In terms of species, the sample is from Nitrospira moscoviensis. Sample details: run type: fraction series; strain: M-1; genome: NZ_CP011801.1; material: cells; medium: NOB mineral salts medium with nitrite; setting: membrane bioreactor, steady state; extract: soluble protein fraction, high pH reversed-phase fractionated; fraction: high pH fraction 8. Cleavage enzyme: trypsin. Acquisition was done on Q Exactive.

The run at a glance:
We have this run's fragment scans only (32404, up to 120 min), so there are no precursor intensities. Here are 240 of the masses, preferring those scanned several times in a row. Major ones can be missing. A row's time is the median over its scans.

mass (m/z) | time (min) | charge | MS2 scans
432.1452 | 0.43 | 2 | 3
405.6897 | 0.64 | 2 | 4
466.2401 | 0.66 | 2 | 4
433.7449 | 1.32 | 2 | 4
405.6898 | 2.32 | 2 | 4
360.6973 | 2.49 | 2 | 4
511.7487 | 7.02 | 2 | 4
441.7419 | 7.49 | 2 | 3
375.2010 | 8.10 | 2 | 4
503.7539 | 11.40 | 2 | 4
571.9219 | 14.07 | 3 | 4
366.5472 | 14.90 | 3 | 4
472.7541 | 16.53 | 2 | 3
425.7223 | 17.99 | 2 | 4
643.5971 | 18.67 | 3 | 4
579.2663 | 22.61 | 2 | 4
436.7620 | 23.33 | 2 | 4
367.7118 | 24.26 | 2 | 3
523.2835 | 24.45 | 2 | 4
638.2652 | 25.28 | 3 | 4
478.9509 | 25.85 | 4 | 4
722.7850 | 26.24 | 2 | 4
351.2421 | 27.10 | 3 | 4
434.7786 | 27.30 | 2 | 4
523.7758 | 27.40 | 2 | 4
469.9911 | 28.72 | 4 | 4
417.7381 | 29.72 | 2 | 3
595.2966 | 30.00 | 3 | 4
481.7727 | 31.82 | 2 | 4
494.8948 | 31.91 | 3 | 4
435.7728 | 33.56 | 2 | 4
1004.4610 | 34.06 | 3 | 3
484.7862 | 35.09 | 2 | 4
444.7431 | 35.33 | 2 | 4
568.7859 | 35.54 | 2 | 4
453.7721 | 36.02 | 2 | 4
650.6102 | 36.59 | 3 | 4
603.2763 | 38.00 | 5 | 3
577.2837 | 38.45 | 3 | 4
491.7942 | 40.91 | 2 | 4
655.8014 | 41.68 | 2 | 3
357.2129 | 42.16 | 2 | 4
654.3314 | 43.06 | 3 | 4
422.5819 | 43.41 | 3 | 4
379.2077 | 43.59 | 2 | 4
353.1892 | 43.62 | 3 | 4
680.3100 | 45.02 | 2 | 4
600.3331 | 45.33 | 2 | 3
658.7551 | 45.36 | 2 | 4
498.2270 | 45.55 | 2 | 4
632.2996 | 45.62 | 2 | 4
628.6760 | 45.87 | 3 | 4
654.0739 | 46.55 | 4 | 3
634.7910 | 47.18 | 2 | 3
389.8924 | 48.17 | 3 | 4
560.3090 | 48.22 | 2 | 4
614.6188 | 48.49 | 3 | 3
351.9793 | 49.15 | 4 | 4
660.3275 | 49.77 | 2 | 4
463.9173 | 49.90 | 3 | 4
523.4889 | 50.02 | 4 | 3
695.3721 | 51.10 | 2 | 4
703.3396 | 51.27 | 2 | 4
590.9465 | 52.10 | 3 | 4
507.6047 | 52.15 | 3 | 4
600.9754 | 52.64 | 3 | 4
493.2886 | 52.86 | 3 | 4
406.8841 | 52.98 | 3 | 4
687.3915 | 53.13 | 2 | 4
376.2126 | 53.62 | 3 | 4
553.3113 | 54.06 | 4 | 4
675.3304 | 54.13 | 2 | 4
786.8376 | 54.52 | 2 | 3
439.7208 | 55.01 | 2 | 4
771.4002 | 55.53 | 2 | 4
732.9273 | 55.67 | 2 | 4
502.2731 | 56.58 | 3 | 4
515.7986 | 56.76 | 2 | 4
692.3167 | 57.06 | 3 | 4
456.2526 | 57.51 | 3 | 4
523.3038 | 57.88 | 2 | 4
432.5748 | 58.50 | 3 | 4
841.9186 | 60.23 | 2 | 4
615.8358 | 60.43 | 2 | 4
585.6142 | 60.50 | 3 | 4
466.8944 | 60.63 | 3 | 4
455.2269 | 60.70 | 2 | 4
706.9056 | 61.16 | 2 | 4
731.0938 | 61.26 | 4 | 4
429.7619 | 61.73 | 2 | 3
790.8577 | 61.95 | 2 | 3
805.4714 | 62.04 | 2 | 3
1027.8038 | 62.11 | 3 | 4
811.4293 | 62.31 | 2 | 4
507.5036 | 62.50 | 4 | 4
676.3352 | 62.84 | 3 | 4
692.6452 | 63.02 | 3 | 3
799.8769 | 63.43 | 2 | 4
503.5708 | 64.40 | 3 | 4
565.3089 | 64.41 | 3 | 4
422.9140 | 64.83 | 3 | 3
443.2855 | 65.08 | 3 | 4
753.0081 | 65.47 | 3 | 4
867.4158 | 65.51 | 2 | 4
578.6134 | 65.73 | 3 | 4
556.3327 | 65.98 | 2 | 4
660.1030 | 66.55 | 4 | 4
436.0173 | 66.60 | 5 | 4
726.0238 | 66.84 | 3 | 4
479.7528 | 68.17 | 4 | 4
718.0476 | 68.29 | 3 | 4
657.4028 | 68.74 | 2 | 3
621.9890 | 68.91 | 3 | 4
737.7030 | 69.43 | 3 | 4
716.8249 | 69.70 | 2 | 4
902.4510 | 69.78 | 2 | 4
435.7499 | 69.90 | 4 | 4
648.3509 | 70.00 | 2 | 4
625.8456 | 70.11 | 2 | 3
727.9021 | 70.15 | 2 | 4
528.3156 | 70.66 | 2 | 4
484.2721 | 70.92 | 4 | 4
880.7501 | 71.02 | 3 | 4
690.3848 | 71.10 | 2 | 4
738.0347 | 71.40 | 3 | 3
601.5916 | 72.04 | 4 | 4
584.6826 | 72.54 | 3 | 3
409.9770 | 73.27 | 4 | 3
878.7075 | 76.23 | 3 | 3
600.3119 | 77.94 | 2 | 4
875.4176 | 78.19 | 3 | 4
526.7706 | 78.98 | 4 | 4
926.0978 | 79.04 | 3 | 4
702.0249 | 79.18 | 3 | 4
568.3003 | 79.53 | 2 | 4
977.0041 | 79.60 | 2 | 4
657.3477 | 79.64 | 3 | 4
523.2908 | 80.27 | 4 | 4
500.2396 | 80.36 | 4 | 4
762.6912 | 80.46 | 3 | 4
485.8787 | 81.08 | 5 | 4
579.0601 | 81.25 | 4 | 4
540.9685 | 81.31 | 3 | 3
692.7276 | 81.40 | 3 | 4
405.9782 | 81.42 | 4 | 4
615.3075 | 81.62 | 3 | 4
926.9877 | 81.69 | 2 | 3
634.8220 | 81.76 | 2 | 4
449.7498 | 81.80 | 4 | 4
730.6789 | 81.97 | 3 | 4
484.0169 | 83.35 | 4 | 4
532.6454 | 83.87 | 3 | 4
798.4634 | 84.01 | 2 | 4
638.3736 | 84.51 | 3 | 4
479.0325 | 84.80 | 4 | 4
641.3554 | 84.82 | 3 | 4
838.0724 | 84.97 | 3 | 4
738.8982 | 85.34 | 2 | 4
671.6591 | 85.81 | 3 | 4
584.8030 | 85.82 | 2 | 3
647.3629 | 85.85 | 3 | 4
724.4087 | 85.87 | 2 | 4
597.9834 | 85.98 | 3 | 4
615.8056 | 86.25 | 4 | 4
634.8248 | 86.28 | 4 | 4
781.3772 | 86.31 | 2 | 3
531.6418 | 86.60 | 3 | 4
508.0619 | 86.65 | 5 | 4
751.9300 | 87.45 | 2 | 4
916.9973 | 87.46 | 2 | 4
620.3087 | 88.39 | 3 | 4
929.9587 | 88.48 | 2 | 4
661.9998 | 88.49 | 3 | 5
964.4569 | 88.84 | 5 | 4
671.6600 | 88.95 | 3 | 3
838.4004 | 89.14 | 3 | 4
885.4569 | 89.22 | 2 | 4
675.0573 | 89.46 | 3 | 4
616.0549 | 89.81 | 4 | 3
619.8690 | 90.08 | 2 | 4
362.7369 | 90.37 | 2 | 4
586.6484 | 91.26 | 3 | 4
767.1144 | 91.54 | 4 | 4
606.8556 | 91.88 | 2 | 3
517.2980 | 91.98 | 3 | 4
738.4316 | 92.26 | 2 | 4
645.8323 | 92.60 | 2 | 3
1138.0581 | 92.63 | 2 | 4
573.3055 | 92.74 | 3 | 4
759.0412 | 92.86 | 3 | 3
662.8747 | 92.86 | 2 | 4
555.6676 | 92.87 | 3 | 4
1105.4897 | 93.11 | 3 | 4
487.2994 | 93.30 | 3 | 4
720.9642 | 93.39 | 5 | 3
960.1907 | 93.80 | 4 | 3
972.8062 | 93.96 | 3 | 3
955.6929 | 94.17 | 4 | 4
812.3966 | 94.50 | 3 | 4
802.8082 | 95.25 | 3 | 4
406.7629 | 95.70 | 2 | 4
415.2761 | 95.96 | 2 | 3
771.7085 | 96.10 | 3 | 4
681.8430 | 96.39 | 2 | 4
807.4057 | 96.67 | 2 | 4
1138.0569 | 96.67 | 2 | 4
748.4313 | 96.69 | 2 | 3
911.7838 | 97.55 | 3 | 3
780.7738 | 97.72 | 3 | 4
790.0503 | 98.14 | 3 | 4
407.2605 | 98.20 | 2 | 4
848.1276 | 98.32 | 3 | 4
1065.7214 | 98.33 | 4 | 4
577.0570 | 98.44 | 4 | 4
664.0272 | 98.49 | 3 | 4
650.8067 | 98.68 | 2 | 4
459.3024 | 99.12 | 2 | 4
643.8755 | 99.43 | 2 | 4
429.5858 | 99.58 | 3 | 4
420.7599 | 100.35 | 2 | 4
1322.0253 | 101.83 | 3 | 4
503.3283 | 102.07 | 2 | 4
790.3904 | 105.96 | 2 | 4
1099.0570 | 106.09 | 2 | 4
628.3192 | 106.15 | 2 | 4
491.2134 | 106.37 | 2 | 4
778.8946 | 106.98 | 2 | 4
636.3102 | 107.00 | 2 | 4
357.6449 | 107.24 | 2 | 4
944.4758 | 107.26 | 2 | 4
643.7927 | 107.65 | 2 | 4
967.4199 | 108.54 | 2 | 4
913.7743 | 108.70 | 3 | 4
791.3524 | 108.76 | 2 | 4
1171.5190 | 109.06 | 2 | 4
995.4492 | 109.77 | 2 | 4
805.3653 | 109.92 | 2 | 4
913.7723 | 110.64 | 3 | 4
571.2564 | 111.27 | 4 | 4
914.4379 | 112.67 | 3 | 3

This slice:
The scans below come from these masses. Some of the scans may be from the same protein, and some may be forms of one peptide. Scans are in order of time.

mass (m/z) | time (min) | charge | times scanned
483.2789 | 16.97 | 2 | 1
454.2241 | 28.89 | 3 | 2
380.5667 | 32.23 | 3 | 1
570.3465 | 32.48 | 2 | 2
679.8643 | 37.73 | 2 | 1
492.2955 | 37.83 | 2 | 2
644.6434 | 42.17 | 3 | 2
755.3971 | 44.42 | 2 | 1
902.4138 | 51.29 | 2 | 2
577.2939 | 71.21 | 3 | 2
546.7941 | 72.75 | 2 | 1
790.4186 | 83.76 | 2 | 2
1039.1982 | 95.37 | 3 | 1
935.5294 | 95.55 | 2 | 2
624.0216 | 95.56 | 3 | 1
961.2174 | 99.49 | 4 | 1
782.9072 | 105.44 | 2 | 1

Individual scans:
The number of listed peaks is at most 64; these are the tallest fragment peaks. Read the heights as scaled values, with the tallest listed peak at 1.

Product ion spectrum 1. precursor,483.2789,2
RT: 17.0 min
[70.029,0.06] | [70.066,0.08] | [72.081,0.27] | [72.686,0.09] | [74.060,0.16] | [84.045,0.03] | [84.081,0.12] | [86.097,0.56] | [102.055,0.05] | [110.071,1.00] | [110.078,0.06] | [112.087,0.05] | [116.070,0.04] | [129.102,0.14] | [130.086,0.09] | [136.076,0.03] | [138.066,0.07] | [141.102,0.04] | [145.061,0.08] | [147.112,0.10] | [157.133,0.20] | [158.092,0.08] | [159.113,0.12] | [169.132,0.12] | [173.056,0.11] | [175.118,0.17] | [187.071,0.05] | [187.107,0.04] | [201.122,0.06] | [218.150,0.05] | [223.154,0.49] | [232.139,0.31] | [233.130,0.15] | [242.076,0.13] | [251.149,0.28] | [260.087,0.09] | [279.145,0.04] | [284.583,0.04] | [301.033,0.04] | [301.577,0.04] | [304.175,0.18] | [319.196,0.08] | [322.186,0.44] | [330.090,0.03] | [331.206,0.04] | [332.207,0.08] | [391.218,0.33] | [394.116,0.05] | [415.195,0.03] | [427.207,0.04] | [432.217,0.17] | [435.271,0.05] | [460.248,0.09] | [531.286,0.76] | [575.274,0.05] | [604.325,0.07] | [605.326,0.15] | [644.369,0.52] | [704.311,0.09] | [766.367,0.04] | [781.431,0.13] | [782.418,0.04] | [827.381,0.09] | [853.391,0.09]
Putative IDs: {"AIHIVAEGR": 0.65, "AIHLVAEGR": 0.35}
I/L variants: identical fragment masses.
From: Transcriptional regulatory protein DevR (DosR) (devR, A0A0K2G7Q0)
Fragment annotation under the best match: V immonium at 72.081 | E-18 immonium at 84.045 | L/I immonium at 86.097 | E immonium at 102.055 | H immonium at 110.071 | R-17 immonium at 112.087 | a2 at 157.133 | y1-17 at 158.092 | y1 at 175.118 | internal EG at 187.071 | internal IH-28 at 223.154 | y2 at 232.139 | internal IH at 251.149 | b3-18 at 304.175 | b3 at 322.186 | y7(2+) at 391.218 | y4-17 at 415.195 | y4 at 432.217 | b4 at 435.271 | y5 at 531.286 | y6 at 644.369 | y7 at 781.431

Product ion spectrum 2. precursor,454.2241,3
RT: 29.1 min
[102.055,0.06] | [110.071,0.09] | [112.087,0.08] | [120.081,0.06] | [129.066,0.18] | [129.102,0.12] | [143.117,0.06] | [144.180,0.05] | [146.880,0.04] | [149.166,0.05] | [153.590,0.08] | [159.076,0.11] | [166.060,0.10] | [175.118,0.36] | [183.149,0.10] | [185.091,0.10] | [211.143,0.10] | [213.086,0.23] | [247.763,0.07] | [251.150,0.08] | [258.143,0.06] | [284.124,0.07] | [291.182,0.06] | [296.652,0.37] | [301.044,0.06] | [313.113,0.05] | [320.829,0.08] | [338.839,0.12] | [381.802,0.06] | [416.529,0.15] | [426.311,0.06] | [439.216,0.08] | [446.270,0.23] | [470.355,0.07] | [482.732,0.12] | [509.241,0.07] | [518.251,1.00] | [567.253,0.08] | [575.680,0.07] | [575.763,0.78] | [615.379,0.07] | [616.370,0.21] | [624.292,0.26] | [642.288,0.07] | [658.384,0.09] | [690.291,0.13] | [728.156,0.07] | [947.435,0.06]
Putative IDs: {"LPDASGIDTC[Carbamidomethyl]RR": 0.99}
From: Transcriptional regulatory protein DevR (DosR) (devR, A0A0K2G7Q0)
Fragment annotation: R-17 immonium at 112.087 | internal AS at 159.076 | y1 at 175.118 | a2 at 183.149 | internal PD-28 at 185.091 | b2 at 211.143 | internal PD at 213.086 | internal SGI at 258.143 | internal PDA at 284.124 | y4(2+) at 296.652 | y11(3+) at 416.529 | y7(2+) at 439.216 | y8(2+) at 482.732 | y9-18(2+) at 509.241 | y9(2+) at 518.251 | y10-17(2+) at 567.253 | y10(2+) at 575.763 | y11(2+) at 624.292 | y5-17 at 690.291 | y8-17 at 947.435

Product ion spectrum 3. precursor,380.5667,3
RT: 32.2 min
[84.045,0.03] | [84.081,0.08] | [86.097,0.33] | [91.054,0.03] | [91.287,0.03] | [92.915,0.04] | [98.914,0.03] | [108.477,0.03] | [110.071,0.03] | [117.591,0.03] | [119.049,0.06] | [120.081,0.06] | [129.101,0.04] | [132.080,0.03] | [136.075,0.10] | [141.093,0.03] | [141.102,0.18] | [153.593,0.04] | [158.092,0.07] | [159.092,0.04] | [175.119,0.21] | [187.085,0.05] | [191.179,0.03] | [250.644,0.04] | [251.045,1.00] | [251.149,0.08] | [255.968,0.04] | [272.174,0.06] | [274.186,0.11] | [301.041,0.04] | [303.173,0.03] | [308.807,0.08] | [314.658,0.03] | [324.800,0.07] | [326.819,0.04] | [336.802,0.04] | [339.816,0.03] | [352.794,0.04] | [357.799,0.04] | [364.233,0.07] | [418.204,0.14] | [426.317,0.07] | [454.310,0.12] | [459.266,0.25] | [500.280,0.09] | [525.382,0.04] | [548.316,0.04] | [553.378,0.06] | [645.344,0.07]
Putative IDs: {"RLLAVSPEVR": 0.99}
From: Transcriptional regulatory protein DevR (DosR) (devR, A0A0K2G7Q0)
Fragment annotation: E-18 immonium at 84.045 | L/I immonium at 86.097 | y1-17 at 158.092 | y1 at 175.119 | y4(2+) at 250.644 | y2 at 274.186 | a4 at 426.317 | b4 at 454.310 | y4 at 500.280 | a5 at 525.382 | b5 at 553.378

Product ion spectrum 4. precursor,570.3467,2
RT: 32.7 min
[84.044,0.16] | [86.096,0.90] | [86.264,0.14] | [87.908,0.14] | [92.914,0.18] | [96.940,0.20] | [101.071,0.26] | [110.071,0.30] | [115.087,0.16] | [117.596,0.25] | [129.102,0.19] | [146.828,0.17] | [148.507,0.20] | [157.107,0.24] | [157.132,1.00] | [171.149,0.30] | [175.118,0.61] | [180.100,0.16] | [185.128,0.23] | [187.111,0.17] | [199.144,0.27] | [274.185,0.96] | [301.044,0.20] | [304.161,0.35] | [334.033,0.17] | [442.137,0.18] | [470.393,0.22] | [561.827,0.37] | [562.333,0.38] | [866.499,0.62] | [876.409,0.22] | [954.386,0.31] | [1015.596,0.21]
Putative IDs: {"RLLAVSPEVR": 0.60}
From: Transcriptional regulatory protein DevR (DosR) (devR, A0A0K2G7Q0), if the peptide is right
Fragment annotation: E-18 immonium at 84.044 | L/I immonium at 86.096 | y1-18 at 157.107 | y1 at 175.118 | y2 at 274.185 | prec-17(2+) at 561.827 | prec-17(2+)+i at 562.333 | b8 at 866.499

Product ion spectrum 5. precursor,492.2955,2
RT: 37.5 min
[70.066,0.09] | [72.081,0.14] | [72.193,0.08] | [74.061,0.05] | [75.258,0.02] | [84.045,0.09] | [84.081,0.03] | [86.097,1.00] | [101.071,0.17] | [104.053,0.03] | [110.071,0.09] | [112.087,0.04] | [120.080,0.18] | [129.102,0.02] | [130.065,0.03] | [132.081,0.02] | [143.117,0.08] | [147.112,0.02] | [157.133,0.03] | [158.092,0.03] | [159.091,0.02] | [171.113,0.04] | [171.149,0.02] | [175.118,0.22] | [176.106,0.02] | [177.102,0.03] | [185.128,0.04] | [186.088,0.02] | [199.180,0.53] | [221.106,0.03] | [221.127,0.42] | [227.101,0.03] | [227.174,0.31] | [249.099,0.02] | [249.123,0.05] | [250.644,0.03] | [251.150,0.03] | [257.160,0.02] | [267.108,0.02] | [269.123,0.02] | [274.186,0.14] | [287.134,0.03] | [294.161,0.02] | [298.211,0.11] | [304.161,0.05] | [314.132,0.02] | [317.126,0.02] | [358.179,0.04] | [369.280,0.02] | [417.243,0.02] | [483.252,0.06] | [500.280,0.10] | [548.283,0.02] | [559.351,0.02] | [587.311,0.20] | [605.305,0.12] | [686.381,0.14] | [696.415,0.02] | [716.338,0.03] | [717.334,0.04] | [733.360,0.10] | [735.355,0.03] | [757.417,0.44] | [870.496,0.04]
Against scan 3, the neutral mass is about 156.10 Da lighter. Shared peaks include scan 3's y1, y2, y4 and y4(2+). Shifted by that mass: that scan's b4 to 298.211 (b3 here).
Putative IDs: {"LLAVSPEVR": 0.99}
From: Transcriptional regulatory protein DevR (DosR) (devR, A0A0K2G7Q0)
Fragment annotation: P immonium at 70.066 | V immonium at 72.081 | E-18 immonium at 84.045 | L/I immonium at 86.097 | R-17 immonium at 112.087 | internal AV-28 at 143.117 | internal LA-28 at 157.133 | y1-17 at 158.092 | internal AV at 171.113 | y1 at 175.118 | internal LA at 185.128 | a2 at 199.180 | internal PE at 227.101 | b2 at 227.174 | y4(2+) at 250.644 | y2-17 at 257.160 | y2 at 274.186 | y5(2+) at 294.161 | b3 at 298.211 | internal SPE at 314.132 | y4-17 at 483.252 | y4 at 500.280 | y5 at 587.311 | y6 at 686.381 | y7 at 757.417 | y8 at 870.496
Further peaks fit a co-eluting peptide: TFQGMIER, 2+, precursor 491.24. Ions: b2 at 249.123 | y2 at 304.161 | y3 at 417.243 | y4 at 548.283 | y5 at 605.305 | y6 at 733.360

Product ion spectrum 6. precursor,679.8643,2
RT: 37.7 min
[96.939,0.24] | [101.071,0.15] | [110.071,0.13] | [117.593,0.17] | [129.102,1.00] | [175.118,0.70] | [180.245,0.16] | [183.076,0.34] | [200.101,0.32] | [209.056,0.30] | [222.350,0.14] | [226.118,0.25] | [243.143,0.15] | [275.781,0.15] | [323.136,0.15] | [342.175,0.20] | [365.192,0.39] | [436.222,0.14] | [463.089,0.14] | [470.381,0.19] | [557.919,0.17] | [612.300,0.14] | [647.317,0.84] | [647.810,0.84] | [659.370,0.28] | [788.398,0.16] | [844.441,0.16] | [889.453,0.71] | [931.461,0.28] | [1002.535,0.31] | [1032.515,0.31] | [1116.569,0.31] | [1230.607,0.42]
Putative IDs: {"KNNLTELELER": 0.99}
From: Biotin carboxyl carrier protein of acetyl-CoA carboxylase (accB, A0A0K2GC14)
Fragment annotation: y1 at 175.118 | b2-17 at 226.118 | b2 at 243.143 | internal NNL at 342.175 | y7-18(2+) at 436.222 | y5 at 659.370 | y6 at 788.398 | y7 at 889.453 | y8 at 1002.535 | y9 at 1116.569 | y10 at 1230.607

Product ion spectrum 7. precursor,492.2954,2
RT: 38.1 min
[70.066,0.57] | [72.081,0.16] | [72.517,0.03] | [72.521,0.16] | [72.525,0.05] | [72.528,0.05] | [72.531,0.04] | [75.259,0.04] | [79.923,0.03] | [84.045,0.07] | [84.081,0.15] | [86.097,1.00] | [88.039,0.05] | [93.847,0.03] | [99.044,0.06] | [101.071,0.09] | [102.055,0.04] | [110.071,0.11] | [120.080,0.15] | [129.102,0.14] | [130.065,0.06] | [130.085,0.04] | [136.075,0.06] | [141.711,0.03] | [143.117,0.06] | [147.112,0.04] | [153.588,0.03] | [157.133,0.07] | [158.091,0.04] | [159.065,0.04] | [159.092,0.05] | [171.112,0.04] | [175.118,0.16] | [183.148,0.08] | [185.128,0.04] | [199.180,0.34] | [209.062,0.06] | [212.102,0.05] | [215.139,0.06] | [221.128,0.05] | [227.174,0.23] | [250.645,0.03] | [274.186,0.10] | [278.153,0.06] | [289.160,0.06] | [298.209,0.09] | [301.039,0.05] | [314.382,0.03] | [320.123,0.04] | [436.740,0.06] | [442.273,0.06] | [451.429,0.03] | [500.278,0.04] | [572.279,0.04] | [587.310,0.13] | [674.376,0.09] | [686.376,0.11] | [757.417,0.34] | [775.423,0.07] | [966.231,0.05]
The same precursor as scan 5. Recurring here: that scan's b3, y1, y2, y4, y4(2+), y5, y6 and y7.
Putative IDs: {"LLAVSPEVR": 0.99}
From: Transcriptional regulatory protein DevR (DosR) (devR, A0A0K2G7Q0)
Fragment annotation: P immonium at 70.066 | V immonium at 72.081 | E-18 immonium at 84.045 | L/I immonium at 86.097 | E immonium at 102.055 | internal AV-28 at 143.117 | internal LA-28 at 157.133 | y1-17 at 158.091 | internal AV at 171.112 | y1 at 175.118 | internal LA at 185.128 | a2 at 199.180 | b2 at 227.174 | y4(2+) at 250.645 | y2 at 274.186 | b3 at 298.209 | y4 at 500.278 | y5 at 587.310 | y6 at 686.376 | y7 at 757.417

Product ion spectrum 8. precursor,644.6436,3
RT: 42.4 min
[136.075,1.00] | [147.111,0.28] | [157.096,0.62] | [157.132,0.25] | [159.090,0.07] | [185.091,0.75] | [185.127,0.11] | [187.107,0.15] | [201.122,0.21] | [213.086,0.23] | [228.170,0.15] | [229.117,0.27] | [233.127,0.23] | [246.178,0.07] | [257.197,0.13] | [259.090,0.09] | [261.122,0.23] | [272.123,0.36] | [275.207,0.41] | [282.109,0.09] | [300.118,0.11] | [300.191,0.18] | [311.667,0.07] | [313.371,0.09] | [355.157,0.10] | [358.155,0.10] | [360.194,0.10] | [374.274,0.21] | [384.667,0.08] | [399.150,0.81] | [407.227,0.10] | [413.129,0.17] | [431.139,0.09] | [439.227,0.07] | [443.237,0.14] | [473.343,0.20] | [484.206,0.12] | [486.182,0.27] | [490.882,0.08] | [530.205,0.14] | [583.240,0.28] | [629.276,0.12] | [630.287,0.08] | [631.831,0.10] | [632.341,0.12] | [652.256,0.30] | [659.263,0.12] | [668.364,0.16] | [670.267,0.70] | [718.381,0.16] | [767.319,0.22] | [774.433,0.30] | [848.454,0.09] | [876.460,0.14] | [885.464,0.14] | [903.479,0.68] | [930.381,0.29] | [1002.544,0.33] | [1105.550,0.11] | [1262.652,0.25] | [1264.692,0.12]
Putative IDs: {"SPSPDADPYVEEGDVVKK": 0.98}
From: Biotin carboxyl carrier protein of acetyl-CoA carboxylase (accB, A0A0K2GC14)
Fragment annotation: Y immonium at 136.075 | y1 at 147.111 | a2 at 157.096 | b2 at 185.091 | internal VE-28 at 201.122 | internal PD at 213.086 | internal VK at 228.170 | internal VE at 229.117 | internal PY-28 at 233.127 | y2-18 at 257.197 | internal EE at 259.090 | internal PY at 261.122 | b3 at 272.123 | y2 at 275.207 | internal SPD-18 at 282.109 | internal SPD at 300.118 | y3 at 374.274 | internal PDAD at 399.150 | internal EEGD at 431.139 | y8-18(2+) at 443.237 | y4 at 473.343 | b5 at 484.206 | y11(2+) at 631.831 | b7-18 at 652.256 | internal PDADPY at 659.263 | b7 at 670.267 | b8 at 767.319 | y7 at 774.433 | y8-18 at 885.464 | y8 at 903.479 | b9 at 930.381 | y9 at 1002.544 | y11 at 1262.652

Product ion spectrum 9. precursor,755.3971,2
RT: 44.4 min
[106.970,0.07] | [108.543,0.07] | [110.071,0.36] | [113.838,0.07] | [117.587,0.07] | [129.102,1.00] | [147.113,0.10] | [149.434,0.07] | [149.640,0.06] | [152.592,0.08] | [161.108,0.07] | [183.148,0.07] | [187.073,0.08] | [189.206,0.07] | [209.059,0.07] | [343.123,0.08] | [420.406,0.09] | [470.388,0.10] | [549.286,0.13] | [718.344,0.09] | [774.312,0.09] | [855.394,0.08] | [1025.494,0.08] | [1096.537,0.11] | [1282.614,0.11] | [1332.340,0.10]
Putative IDs: {"KVWAIAYETTEAK": 0.90}
From: Alanine dehydrogenase (ald, A0A0K2G9F4)
Fragment annotation: y1-18 at 129.102 | y1 at 147.113 | y5 at 549.286 | y10 at 1096.537 | y11 at 1282.614

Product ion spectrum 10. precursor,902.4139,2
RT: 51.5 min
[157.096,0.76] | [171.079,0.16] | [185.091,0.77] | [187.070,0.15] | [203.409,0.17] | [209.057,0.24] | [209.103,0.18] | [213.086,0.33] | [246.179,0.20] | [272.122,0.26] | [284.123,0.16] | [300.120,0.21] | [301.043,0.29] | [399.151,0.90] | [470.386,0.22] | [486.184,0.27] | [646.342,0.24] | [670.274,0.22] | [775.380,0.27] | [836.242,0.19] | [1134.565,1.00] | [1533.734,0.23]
Against scan 8, the neutral mass is about 128.10 Da lighter. The peaks in common include that scan's b2, b3 and b7. Shifted by that mass: that scan's y3 to 246.179 (y2 here), y7 to 646.342 (y6 here), y8 to 775.380 (y7 here), y11 to 1134.565 (y10 here).
Putative IDs: {"SPSPDADPYVEEGDVVK": 0.90}
From: Biotin carboxyl carrier protein of acetyl-CoA carboxylase (accB, A0A0K2GC14)
Fragment annotation: a2 at 157.096 | b2 at 185.091 | internal DA at 187.070 | internal PD at 213.086 | y2 at 246.179 | b3 at 272.122 | internal PDA at 284.123 | internal SPD at 300.120 | internal PDAD at 399.151 | y6 at 646.342 | b7 at 670.274 | y7 at 775.380 | y10 at 1134.565

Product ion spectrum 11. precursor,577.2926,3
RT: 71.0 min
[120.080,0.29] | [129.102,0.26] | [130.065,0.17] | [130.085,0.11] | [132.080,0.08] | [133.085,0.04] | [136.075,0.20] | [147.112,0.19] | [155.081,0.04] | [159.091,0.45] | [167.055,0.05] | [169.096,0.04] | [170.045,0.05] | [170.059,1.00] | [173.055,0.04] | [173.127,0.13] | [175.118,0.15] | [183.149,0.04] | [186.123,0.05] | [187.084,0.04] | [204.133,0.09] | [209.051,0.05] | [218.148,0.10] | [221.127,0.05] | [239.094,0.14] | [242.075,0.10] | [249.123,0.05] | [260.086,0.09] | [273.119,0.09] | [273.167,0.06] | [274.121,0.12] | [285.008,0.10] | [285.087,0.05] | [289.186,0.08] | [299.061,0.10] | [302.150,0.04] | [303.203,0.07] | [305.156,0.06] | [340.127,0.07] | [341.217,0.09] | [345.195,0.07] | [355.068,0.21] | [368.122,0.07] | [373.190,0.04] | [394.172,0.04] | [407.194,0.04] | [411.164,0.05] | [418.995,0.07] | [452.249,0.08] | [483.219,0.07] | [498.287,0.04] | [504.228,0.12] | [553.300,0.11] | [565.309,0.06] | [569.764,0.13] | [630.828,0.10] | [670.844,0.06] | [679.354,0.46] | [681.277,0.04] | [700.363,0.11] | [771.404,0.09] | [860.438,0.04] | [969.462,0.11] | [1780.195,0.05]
Putative IDs: {"DGSLPMLRPMSEIAGR": 0.90}
From: Alanine dehydrogenase (ald, A0A0K2G9F4)
Fragment annotation: b2 at 173.055 | y1 at 175.118 | b3-18 at 242.075 | b3 at 260.086 | y7-18(2+) at 373.190 | y10(2+) at 565.309 | y11(2+) at 630.828 | y12-17(2+) at 670.844 | y12(2+) at 679.354

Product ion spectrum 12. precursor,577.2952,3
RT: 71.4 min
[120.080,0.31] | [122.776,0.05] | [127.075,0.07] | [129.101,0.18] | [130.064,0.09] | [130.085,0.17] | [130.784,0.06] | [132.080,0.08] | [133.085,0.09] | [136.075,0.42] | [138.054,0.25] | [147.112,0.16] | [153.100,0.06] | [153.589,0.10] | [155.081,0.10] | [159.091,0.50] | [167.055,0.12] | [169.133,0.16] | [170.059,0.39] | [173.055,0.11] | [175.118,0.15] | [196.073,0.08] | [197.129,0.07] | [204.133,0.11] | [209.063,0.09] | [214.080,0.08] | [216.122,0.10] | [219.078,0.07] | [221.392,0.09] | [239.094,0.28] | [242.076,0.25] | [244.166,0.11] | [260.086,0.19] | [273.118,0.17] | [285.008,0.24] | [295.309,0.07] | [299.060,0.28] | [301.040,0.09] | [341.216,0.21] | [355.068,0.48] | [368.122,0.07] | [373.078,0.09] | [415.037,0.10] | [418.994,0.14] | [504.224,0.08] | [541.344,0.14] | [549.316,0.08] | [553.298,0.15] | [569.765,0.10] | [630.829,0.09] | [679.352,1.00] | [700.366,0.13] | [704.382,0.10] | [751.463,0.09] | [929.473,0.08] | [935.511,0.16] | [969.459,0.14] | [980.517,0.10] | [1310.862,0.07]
Same precursor as scan 11 and at about the same time. Shared peaks include scan 11's b2, b3, y1, y11(2+) and y12(2+).
Putative IDs: {"DGSLPMLRPMSEIAGR": 0.90}
From: Alanine dehydrogenase (ald, A0A0K2G9F4)
Fragment annotation: b2 at 173.055 | y1 at 175.118 | b3-18 at 242.076 | b3 at 260.086 | y11(2+) at 630.829 | y12(2+) at 679.352

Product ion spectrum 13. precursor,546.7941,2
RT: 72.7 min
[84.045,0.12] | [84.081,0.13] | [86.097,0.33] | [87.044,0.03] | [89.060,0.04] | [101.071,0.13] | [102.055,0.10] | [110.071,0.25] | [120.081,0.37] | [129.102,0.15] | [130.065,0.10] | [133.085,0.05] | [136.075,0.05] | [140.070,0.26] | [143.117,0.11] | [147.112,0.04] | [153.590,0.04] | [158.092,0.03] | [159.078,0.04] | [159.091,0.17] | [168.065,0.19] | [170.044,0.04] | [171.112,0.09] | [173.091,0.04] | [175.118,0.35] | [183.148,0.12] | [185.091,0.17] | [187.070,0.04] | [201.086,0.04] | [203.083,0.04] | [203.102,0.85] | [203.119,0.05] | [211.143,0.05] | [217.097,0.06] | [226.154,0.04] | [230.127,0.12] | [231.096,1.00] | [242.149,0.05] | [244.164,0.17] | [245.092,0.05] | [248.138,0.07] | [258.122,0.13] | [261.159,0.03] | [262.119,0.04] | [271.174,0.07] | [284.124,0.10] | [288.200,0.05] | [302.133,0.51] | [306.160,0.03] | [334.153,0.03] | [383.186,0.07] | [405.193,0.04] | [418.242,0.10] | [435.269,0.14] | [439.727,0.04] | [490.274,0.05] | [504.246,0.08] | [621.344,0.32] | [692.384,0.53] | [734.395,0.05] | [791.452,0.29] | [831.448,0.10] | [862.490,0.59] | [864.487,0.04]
Putative IDs: {"TEAVAWFLR": 0.99}
From: Transcriptional regulatory protein DevR (DosR) (devR, A0A0K2G7Q0)
Fragment annotation: E-18 immonium at 84.045 | L/I immonium at 86.097 | E immonium at 102.055 | F immonium at 120.081 | internal AV-28 at 143.117 | y1-17 at 158.092 | W immonium at 159.091 | internal AV at 171.112 | internal EA-28 at 173.091 | y1 at 175.118 | internal EA at 201.086 | a2 at 203.102 | internal AW-28 at 230.127 | b2 at 231.096 | internal AVA at 242.149 | internal AW at 258.122 | internal FL at 261.159 | y2-17 at 271.174 | b3-18 at 284.124 | y2 at 288.200 | b3 at 302.133 | internal WF-28 at 306.160 | internal WF at 334.153 | b4-18 at 383.186 | internal AWF at 405.193 | y3-17 at 418.242 | y3 at 435.269 | y4 at 621.344 | y5 at 692.384 | y6 at 791.452 | y7 at 862.490

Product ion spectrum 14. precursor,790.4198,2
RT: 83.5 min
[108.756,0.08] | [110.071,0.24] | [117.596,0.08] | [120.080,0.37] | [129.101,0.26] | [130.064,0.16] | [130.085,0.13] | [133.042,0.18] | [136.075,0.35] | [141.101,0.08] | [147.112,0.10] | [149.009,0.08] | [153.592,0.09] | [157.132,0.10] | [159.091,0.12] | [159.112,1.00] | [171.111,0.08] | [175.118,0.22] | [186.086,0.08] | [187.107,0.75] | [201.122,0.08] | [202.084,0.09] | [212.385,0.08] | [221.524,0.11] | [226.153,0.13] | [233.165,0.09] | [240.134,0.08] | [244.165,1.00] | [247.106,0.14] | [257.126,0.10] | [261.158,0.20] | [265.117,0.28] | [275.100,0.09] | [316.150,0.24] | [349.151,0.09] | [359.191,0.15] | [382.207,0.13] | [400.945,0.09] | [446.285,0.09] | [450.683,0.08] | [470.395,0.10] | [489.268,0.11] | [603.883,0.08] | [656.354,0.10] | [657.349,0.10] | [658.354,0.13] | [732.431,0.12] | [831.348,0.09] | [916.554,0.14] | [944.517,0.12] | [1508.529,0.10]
Putative IDs: {"SVEYGQALFLIDPK": 0.99}
From: Biotin carboxyl carrier protein of acetyl-CoA carboxylase (accB, A0A0K2GC14)
Fragment annotation: F immonium at 120.080 | y1-18 at 129.101 | y1-17 at 130.085 | Y immonium at 136.075 | y1 at 147.112 | a2 at 159.112 | internal GQ at 186.086 | b2 at 187.107 | y2-18 at 226.153 | internal LF-28 at 233.165 | y2 at 244.165 | internal GQA at 257.126 | internal LF at 261.158 | b3 at 316.150 | internal YGQ at 349.151 | y3 at 359.191 | internal FLID at 489.268 | y6 at 732.431 | y8 at 916.554

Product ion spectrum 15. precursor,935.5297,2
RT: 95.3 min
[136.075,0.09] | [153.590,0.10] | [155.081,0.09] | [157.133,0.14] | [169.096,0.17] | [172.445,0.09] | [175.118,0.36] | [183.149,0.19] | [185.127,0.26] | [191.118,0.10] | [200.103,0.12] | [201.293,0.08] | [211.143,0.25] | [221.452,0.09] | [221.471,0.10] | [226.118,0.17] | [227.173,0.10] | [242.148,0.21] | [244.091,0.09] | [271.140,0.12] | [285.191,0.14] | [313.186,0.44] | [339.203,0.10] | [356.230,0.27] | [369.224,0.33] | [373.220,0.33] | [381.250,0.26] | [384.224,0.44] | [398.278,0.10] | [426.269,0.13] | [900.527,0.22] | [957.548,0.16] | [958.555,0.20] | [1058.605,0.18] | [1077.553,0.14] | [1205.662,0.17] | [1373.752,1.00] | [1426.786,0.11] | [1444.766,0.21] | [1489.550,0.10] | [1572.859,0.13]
Putative IDs: {"ALIGAAPAFTGPGFLLPTR": 0.99}
From: N-acetyltransferase domain-containing protein (NITMOv2_1961, A0A0K2GBQ2)
Fragment annotation: internal GP at 155.081 | a2 at 157.133 | internal AP at 169.096 | y1 at 175.118 | internal LP-28 at 183.149 | b2 at 185.127 | internal GAA at 200.103 | internal LP at 211.143 | internal LI at 227.173 | internal IGA at 242.148 | internal IGAA at 313.186 | y3 at 373.220 | a5 at 398.278 | b5 at 426.269 | y8 at 900.527 | y9 at 957.548 | y11 at 1205.662 | y13 at 1373.752 | y14-18 at 1426.786 | y16 at 1572.859

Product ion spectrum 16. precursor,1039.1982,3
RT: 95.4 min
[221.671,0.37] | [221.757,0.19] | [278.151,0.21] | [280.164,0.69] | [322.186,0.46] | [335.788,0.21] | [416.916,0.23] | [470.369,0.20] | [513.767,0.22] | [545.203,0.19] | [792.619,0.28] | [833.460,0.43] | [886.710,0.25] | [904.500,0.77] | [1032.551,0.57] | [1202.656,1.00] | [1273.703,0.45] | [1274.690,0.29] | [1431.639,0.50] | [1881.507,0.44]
Putative IDs: {"IPIAHADGNYYTDPVTLAGLQANAQVVFR isolated at M+1": 0.85}
From: Phosphoribosylformylglycinamidine synthase subunit PurQ (purQ, A0A0K2G9V6)
Fragment annotation: y2 at 322.186 | y7 at 833.460 | y8 at 904.500 | y9 at 1032.551 | y11 at 1202.656 | y12 at 1273.703 | b13 at 1431.639

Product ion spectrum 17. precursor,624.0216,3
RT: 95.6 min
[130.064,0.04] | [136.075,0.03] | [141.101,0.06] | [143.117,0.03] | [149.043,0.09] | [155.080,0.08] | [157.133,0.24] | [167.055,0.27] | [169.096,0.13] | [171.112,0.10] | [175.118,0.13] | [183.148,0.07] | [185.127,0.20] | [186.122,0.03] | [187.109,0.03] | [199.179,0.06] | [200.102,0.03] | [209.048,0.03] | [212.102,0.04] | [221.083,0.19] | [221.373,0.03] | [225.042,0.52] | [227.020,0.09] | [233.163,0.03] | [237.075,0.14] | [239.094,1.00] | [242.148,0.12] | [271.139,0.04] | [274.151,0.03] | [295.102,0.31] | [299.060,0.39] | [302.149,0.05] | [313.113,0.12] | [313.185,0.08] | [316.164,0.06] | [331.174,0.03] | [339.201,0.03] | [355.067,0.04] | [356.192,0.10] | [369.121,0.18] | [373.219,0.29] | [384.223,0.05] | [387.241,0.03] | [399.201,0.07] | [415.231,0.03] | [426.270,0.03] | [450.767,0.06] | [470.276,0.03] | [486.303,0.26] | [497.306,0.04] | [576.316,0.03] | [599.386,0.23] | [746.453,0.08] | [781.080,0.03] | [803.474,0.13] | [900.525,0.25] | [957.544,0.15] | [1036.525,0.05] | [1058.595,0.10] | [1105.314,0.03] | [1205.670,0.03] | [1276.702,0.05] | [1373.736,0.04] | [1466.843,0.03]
Same neutral mass as scan 15, in a different charge state and at about the same time. Recurring here: that scan's b2, b5, y1, y3, y8, y9 and y11.
Putative IDs: {"ALIGAAPAFTGPGFLLPTR": 0.99}
From: N-acetyltransferase domain-containing protein (NITMOv2_1961, A0A0K2GBQ2)
Fragment annotation: a2 at 157.133 | y1 at 175.118 | b2 at 185.127 | internal GAA at 200.102 | internal GPG at 212.102 | internal IGA at 242.148 | internal PGF at 302.149 | internal IGAA at 313.185 | internal PAF at 316.164 | y3-17 at 356.192 | y3 at 373.219 | internal PGFL at 415.231 | b5 at 426.270 | y8(2+) at 450.767 | y9-18(2+) at 470.276 | y4 at 486.303 | b6 at 497.306 | y5 at 599.386 | y6 at 746.453 | y7 at 803.474 | y8 at 900.525 | y9 at 957.544 | y10 at 1058.595 | y11 at 1205.670 | y12 at 1276.702

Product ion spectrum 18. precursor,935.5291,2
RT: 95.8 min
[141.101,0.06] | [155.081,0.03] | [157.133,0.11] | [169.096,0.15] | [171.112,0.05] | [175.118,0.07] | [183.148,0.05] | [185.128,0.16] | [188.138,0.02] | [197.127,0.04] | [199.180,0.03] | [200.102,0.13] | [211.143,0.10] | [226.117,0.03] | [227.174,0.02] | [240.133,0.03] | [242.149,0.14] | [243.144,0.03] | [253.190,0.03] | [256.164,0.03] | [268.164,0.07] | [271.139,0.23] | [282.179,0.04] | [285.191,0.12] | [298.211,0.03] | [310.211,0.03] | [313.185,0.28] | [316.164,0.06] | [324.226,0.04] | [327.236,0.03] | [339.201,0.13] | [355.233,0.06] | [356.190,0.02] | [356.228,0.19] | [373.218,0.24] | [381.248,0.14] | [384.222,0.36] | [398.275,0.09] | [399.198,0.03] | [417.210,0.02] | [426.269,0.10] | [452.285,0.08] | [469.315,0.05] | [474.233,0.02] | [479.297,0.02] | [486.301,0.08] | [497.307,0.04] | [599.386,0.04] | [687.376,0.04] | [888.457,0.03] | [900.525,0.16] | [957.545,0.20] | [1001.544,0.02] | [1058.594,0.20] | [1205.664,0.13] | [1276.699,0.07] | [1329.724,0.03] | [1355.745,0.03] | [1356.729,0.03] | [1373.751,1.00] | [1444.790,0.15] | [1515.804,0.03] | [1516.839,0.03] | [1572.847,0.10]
The same neutral mass as scan 17, in a different charge state and at about the same time. Recurring here: scan 17's y3, y4, y5, y8, y9, y10, y11 and y12.
Putative IDs: {"ALIGAAPAFTGPGFLLPTR": 0.99}
From: N-acetyltransferase domain-containing protein (NITMOv2_1961, A0A0K2GBQ2)
Fragment annotation: internal AP-28 at 141.101 | internal GP at 155.081 | a2 at 157.133 | internal AP at 169.096 | internal IG at 171.112 | y1 at 175.118 | internal LP-28 at 183.148 | b2 at 185.128 | internal LI-28 at 199.180 | internal GAA at 200.102 | internal LP at 211.143 | internal LI at 227.174 | internal AAP at 240.133 | internal IGA at 242.149 | b3 at 298.211 | internal IGAA at 313.185 | internal PAF at 316.164 | internal LLP at 324.226 | a4 at 327.236 | b4 at 355.233 | y3-17 at 356.190 | y3 at 373.218 | a5 at 398.275 | internal PAFT at 417.210 | b5 at 426.269 | internal PAFTG at 474.233 | b6-18 at 479.297 | y4 at 486.301 | b6 at 497.307 | y5 at 599.386 | y13(2+) at 687.376 | y8 at 900.525 | y9 at 957.545 | y10 at 1058.594 | y11 at 1205.664 | y12 at 1276.699 | y13-18 at 1355.745 | y13-17 at 1356.729 | y13 at 1373.751 | y14 at 1444.790 | y16 at 1572.847

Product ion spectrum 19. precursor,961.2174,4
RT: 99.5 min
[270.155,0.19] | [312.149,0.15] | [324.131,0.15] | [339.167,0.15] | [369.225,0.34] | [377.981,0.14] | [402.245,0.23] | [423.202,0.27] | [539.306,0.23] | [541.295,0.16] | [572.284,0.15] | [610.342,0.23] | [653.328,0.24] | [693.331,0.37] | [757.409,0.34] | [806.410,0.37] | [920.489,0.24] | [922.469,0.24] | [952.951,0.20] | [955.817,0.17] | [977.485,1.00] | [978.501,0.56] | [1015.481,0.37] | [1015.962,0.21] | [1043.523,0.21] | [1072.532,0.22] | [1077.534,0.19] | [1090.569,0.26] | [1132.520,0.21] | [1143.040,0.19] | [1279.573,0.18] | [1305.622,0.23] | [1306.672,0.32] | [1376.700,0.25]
Putative IDs: {"HGEVAQAIADGTATVVEHDGAITGYATN[Deamidated]LGYFAHAVGR isolated at M+1": 0.45, "HGEVAQAIADGTATVVEHDGAITGYATNLGYFAHAVGR isolated at M+2": 0.40}
The extra dalton could be deamidation or an isotope peak.
From: N-acetyltransferase domain-containing protein (NITMOv2_1961, A0A0K2GBQ2)
Fragment annotation under the best match: y5(2+) at 270.155 | b3 at 324.131 | y4 at 402.245 | b4 at 423.202 | y5 at 539.306 | y6 at 610.342 | b7 at 693.331 | y7 at 757.409 | b8 at 806.410 | y8 at 920.489 | y9 at 977.485 | b21(2+) at 1015.481 | y10 at 1090.569 | b12-18 at 1132.520 | b14-17 at 1305.622 | y12 at 1306.672

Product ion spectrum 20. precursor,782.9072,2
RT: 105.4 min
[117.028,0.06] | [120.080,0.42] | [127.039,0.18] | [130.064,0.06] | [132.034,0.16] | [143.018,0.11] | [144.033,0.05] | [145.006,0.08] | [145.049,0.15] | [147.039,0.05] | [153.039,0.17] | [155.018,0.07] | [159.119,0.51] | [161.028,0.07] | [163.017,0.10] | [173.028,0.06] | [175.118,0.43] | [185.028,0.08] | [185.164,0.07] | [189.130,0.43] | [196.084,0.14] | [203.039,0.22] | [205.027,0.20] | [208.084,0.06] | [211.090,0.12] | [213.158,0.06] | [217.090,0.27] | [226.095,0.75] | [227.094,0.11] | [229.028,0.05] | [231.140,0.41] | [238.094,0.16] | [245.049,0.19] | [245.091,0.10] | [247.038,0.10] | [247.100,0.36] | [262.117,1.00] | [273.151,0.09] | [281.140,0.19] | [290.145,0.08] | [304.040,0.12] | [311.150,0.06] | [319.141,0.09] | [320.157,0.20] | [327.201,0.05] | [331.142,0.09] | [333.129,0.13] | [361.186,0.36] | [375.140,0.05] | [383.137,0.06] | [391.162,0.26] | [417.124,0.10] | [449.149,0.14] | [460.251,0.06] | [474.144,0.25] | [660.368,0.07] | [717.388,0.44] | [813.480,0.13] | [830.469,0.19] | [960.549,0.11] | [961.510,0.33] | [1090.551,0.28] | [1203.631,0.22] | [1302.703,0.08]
Putative IDs: {"FNVLEMIGSLVADR isolated at M+1": 0.90}
From: histidine kinase (NITMOv2_1523, A0A0K2GAI2)
Fragment annotation: F immonium at 120.080 | y1 at 175.118 | b2-17 at 245.091 | b2 at 262.117 | y2 at 290.145 | internal NVL at 327.201 | b3 at 361.186 | y4 at 460.251 | y6 at 660.368 | y7 at 717.388 | y8 at 830.469 | y9 at 961.510 | y10 at 1090.551 | b11 at 1203.631 | y12 at 1302.703

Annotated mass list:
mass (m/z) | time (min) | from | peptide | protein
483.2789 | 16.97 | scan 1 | AIHIVAEGR (I or L uncertain) | devR
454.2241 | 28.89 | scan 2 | LPDASGIDTC[Carbamidomethyl]RR | devR
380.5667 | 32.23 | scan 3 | RLLAVSPEVR | devR
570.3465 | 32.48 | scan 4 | RLLAVSPEVR (uncertain) | devR, if the peptide is right
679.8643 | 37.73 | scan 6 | KNNLTELELER | accB
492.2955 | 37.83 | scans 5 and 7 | LLAVSPEVR | devR
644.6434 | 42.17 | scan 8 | SPSPDADPYVEEGDVVKK | accB
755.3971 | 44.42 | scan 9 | KVWAIAYETTEAK | ald
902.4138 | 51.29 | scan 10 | SPSPDADPYVEEGDVVK | accB
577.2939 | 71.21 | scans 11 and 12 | DGSLPMLRPMSEIAGR | ald
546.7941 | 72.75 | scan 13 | TEAVAWFLR | devR
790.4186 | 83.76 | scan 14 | SVEYGQALFLIDPK | accB
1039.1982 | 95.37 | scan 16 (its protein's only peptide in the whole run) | IPIAHADGNYYTDPVTLAGLQANAQVVFR isolated at M+1 | purQ (rests on one peptide)
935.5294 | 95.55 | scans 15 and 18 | ALIGAAPAFTGPGFLLPTR | N-acetyltransferase domain-containing protein (A0A0K2GBQ2)
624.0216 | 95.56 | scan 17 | ALIGAAPAFTGPGFLLPTR | N-acetyltransferase domain-containing protein (A0A0K2GBQ2)
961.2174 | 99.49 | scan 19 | HGEVAQAIADGTATVVEHDGAITGYATN[Deamidated]LGYFAHAVGR isolated at M+1 (uncertain) | N-acetyltransferase domain-containing protein (A0A0K2GBQ2)
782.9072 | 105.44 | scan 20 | FNVLEMIGSLVADR isolated at M+1 | histidine kinase (A0A0K2GAI2)

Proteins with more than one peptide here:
- Scans 1, 2, 3, 5, 7 and 13: 5 peptides of Transcriptional regulatory protein DevR (DosR) (devR, A0A0K2G7Q0). These scans cover residues 61-81, 118-126 and 205-213 of its 224 residues. Scan 4 may belong here too.
- Scans 6, 8, 10 and 14: 4 peptides of Biotin carboxyl carrier protein of acetyl-CoA carboxylase (accB, A0A0K2GC14). These scans cover residues 50-60, 122-139 and 173-186 of its 189 residues.
- Scans 9, 11 and 12: 2 peptides of Alanine dehydrogenase (ald, A0A0K2G9F4). These scans cover residues 111-139 of its 367 residues.
- Scans 15, 17, 18 and 19: 2 peptides of N-acetyltransferase domain-containing protein (NITMOv2_1961, A0A0K2GBQ2). These scans cover residues 183-220 and 227-245 of its 285 residues.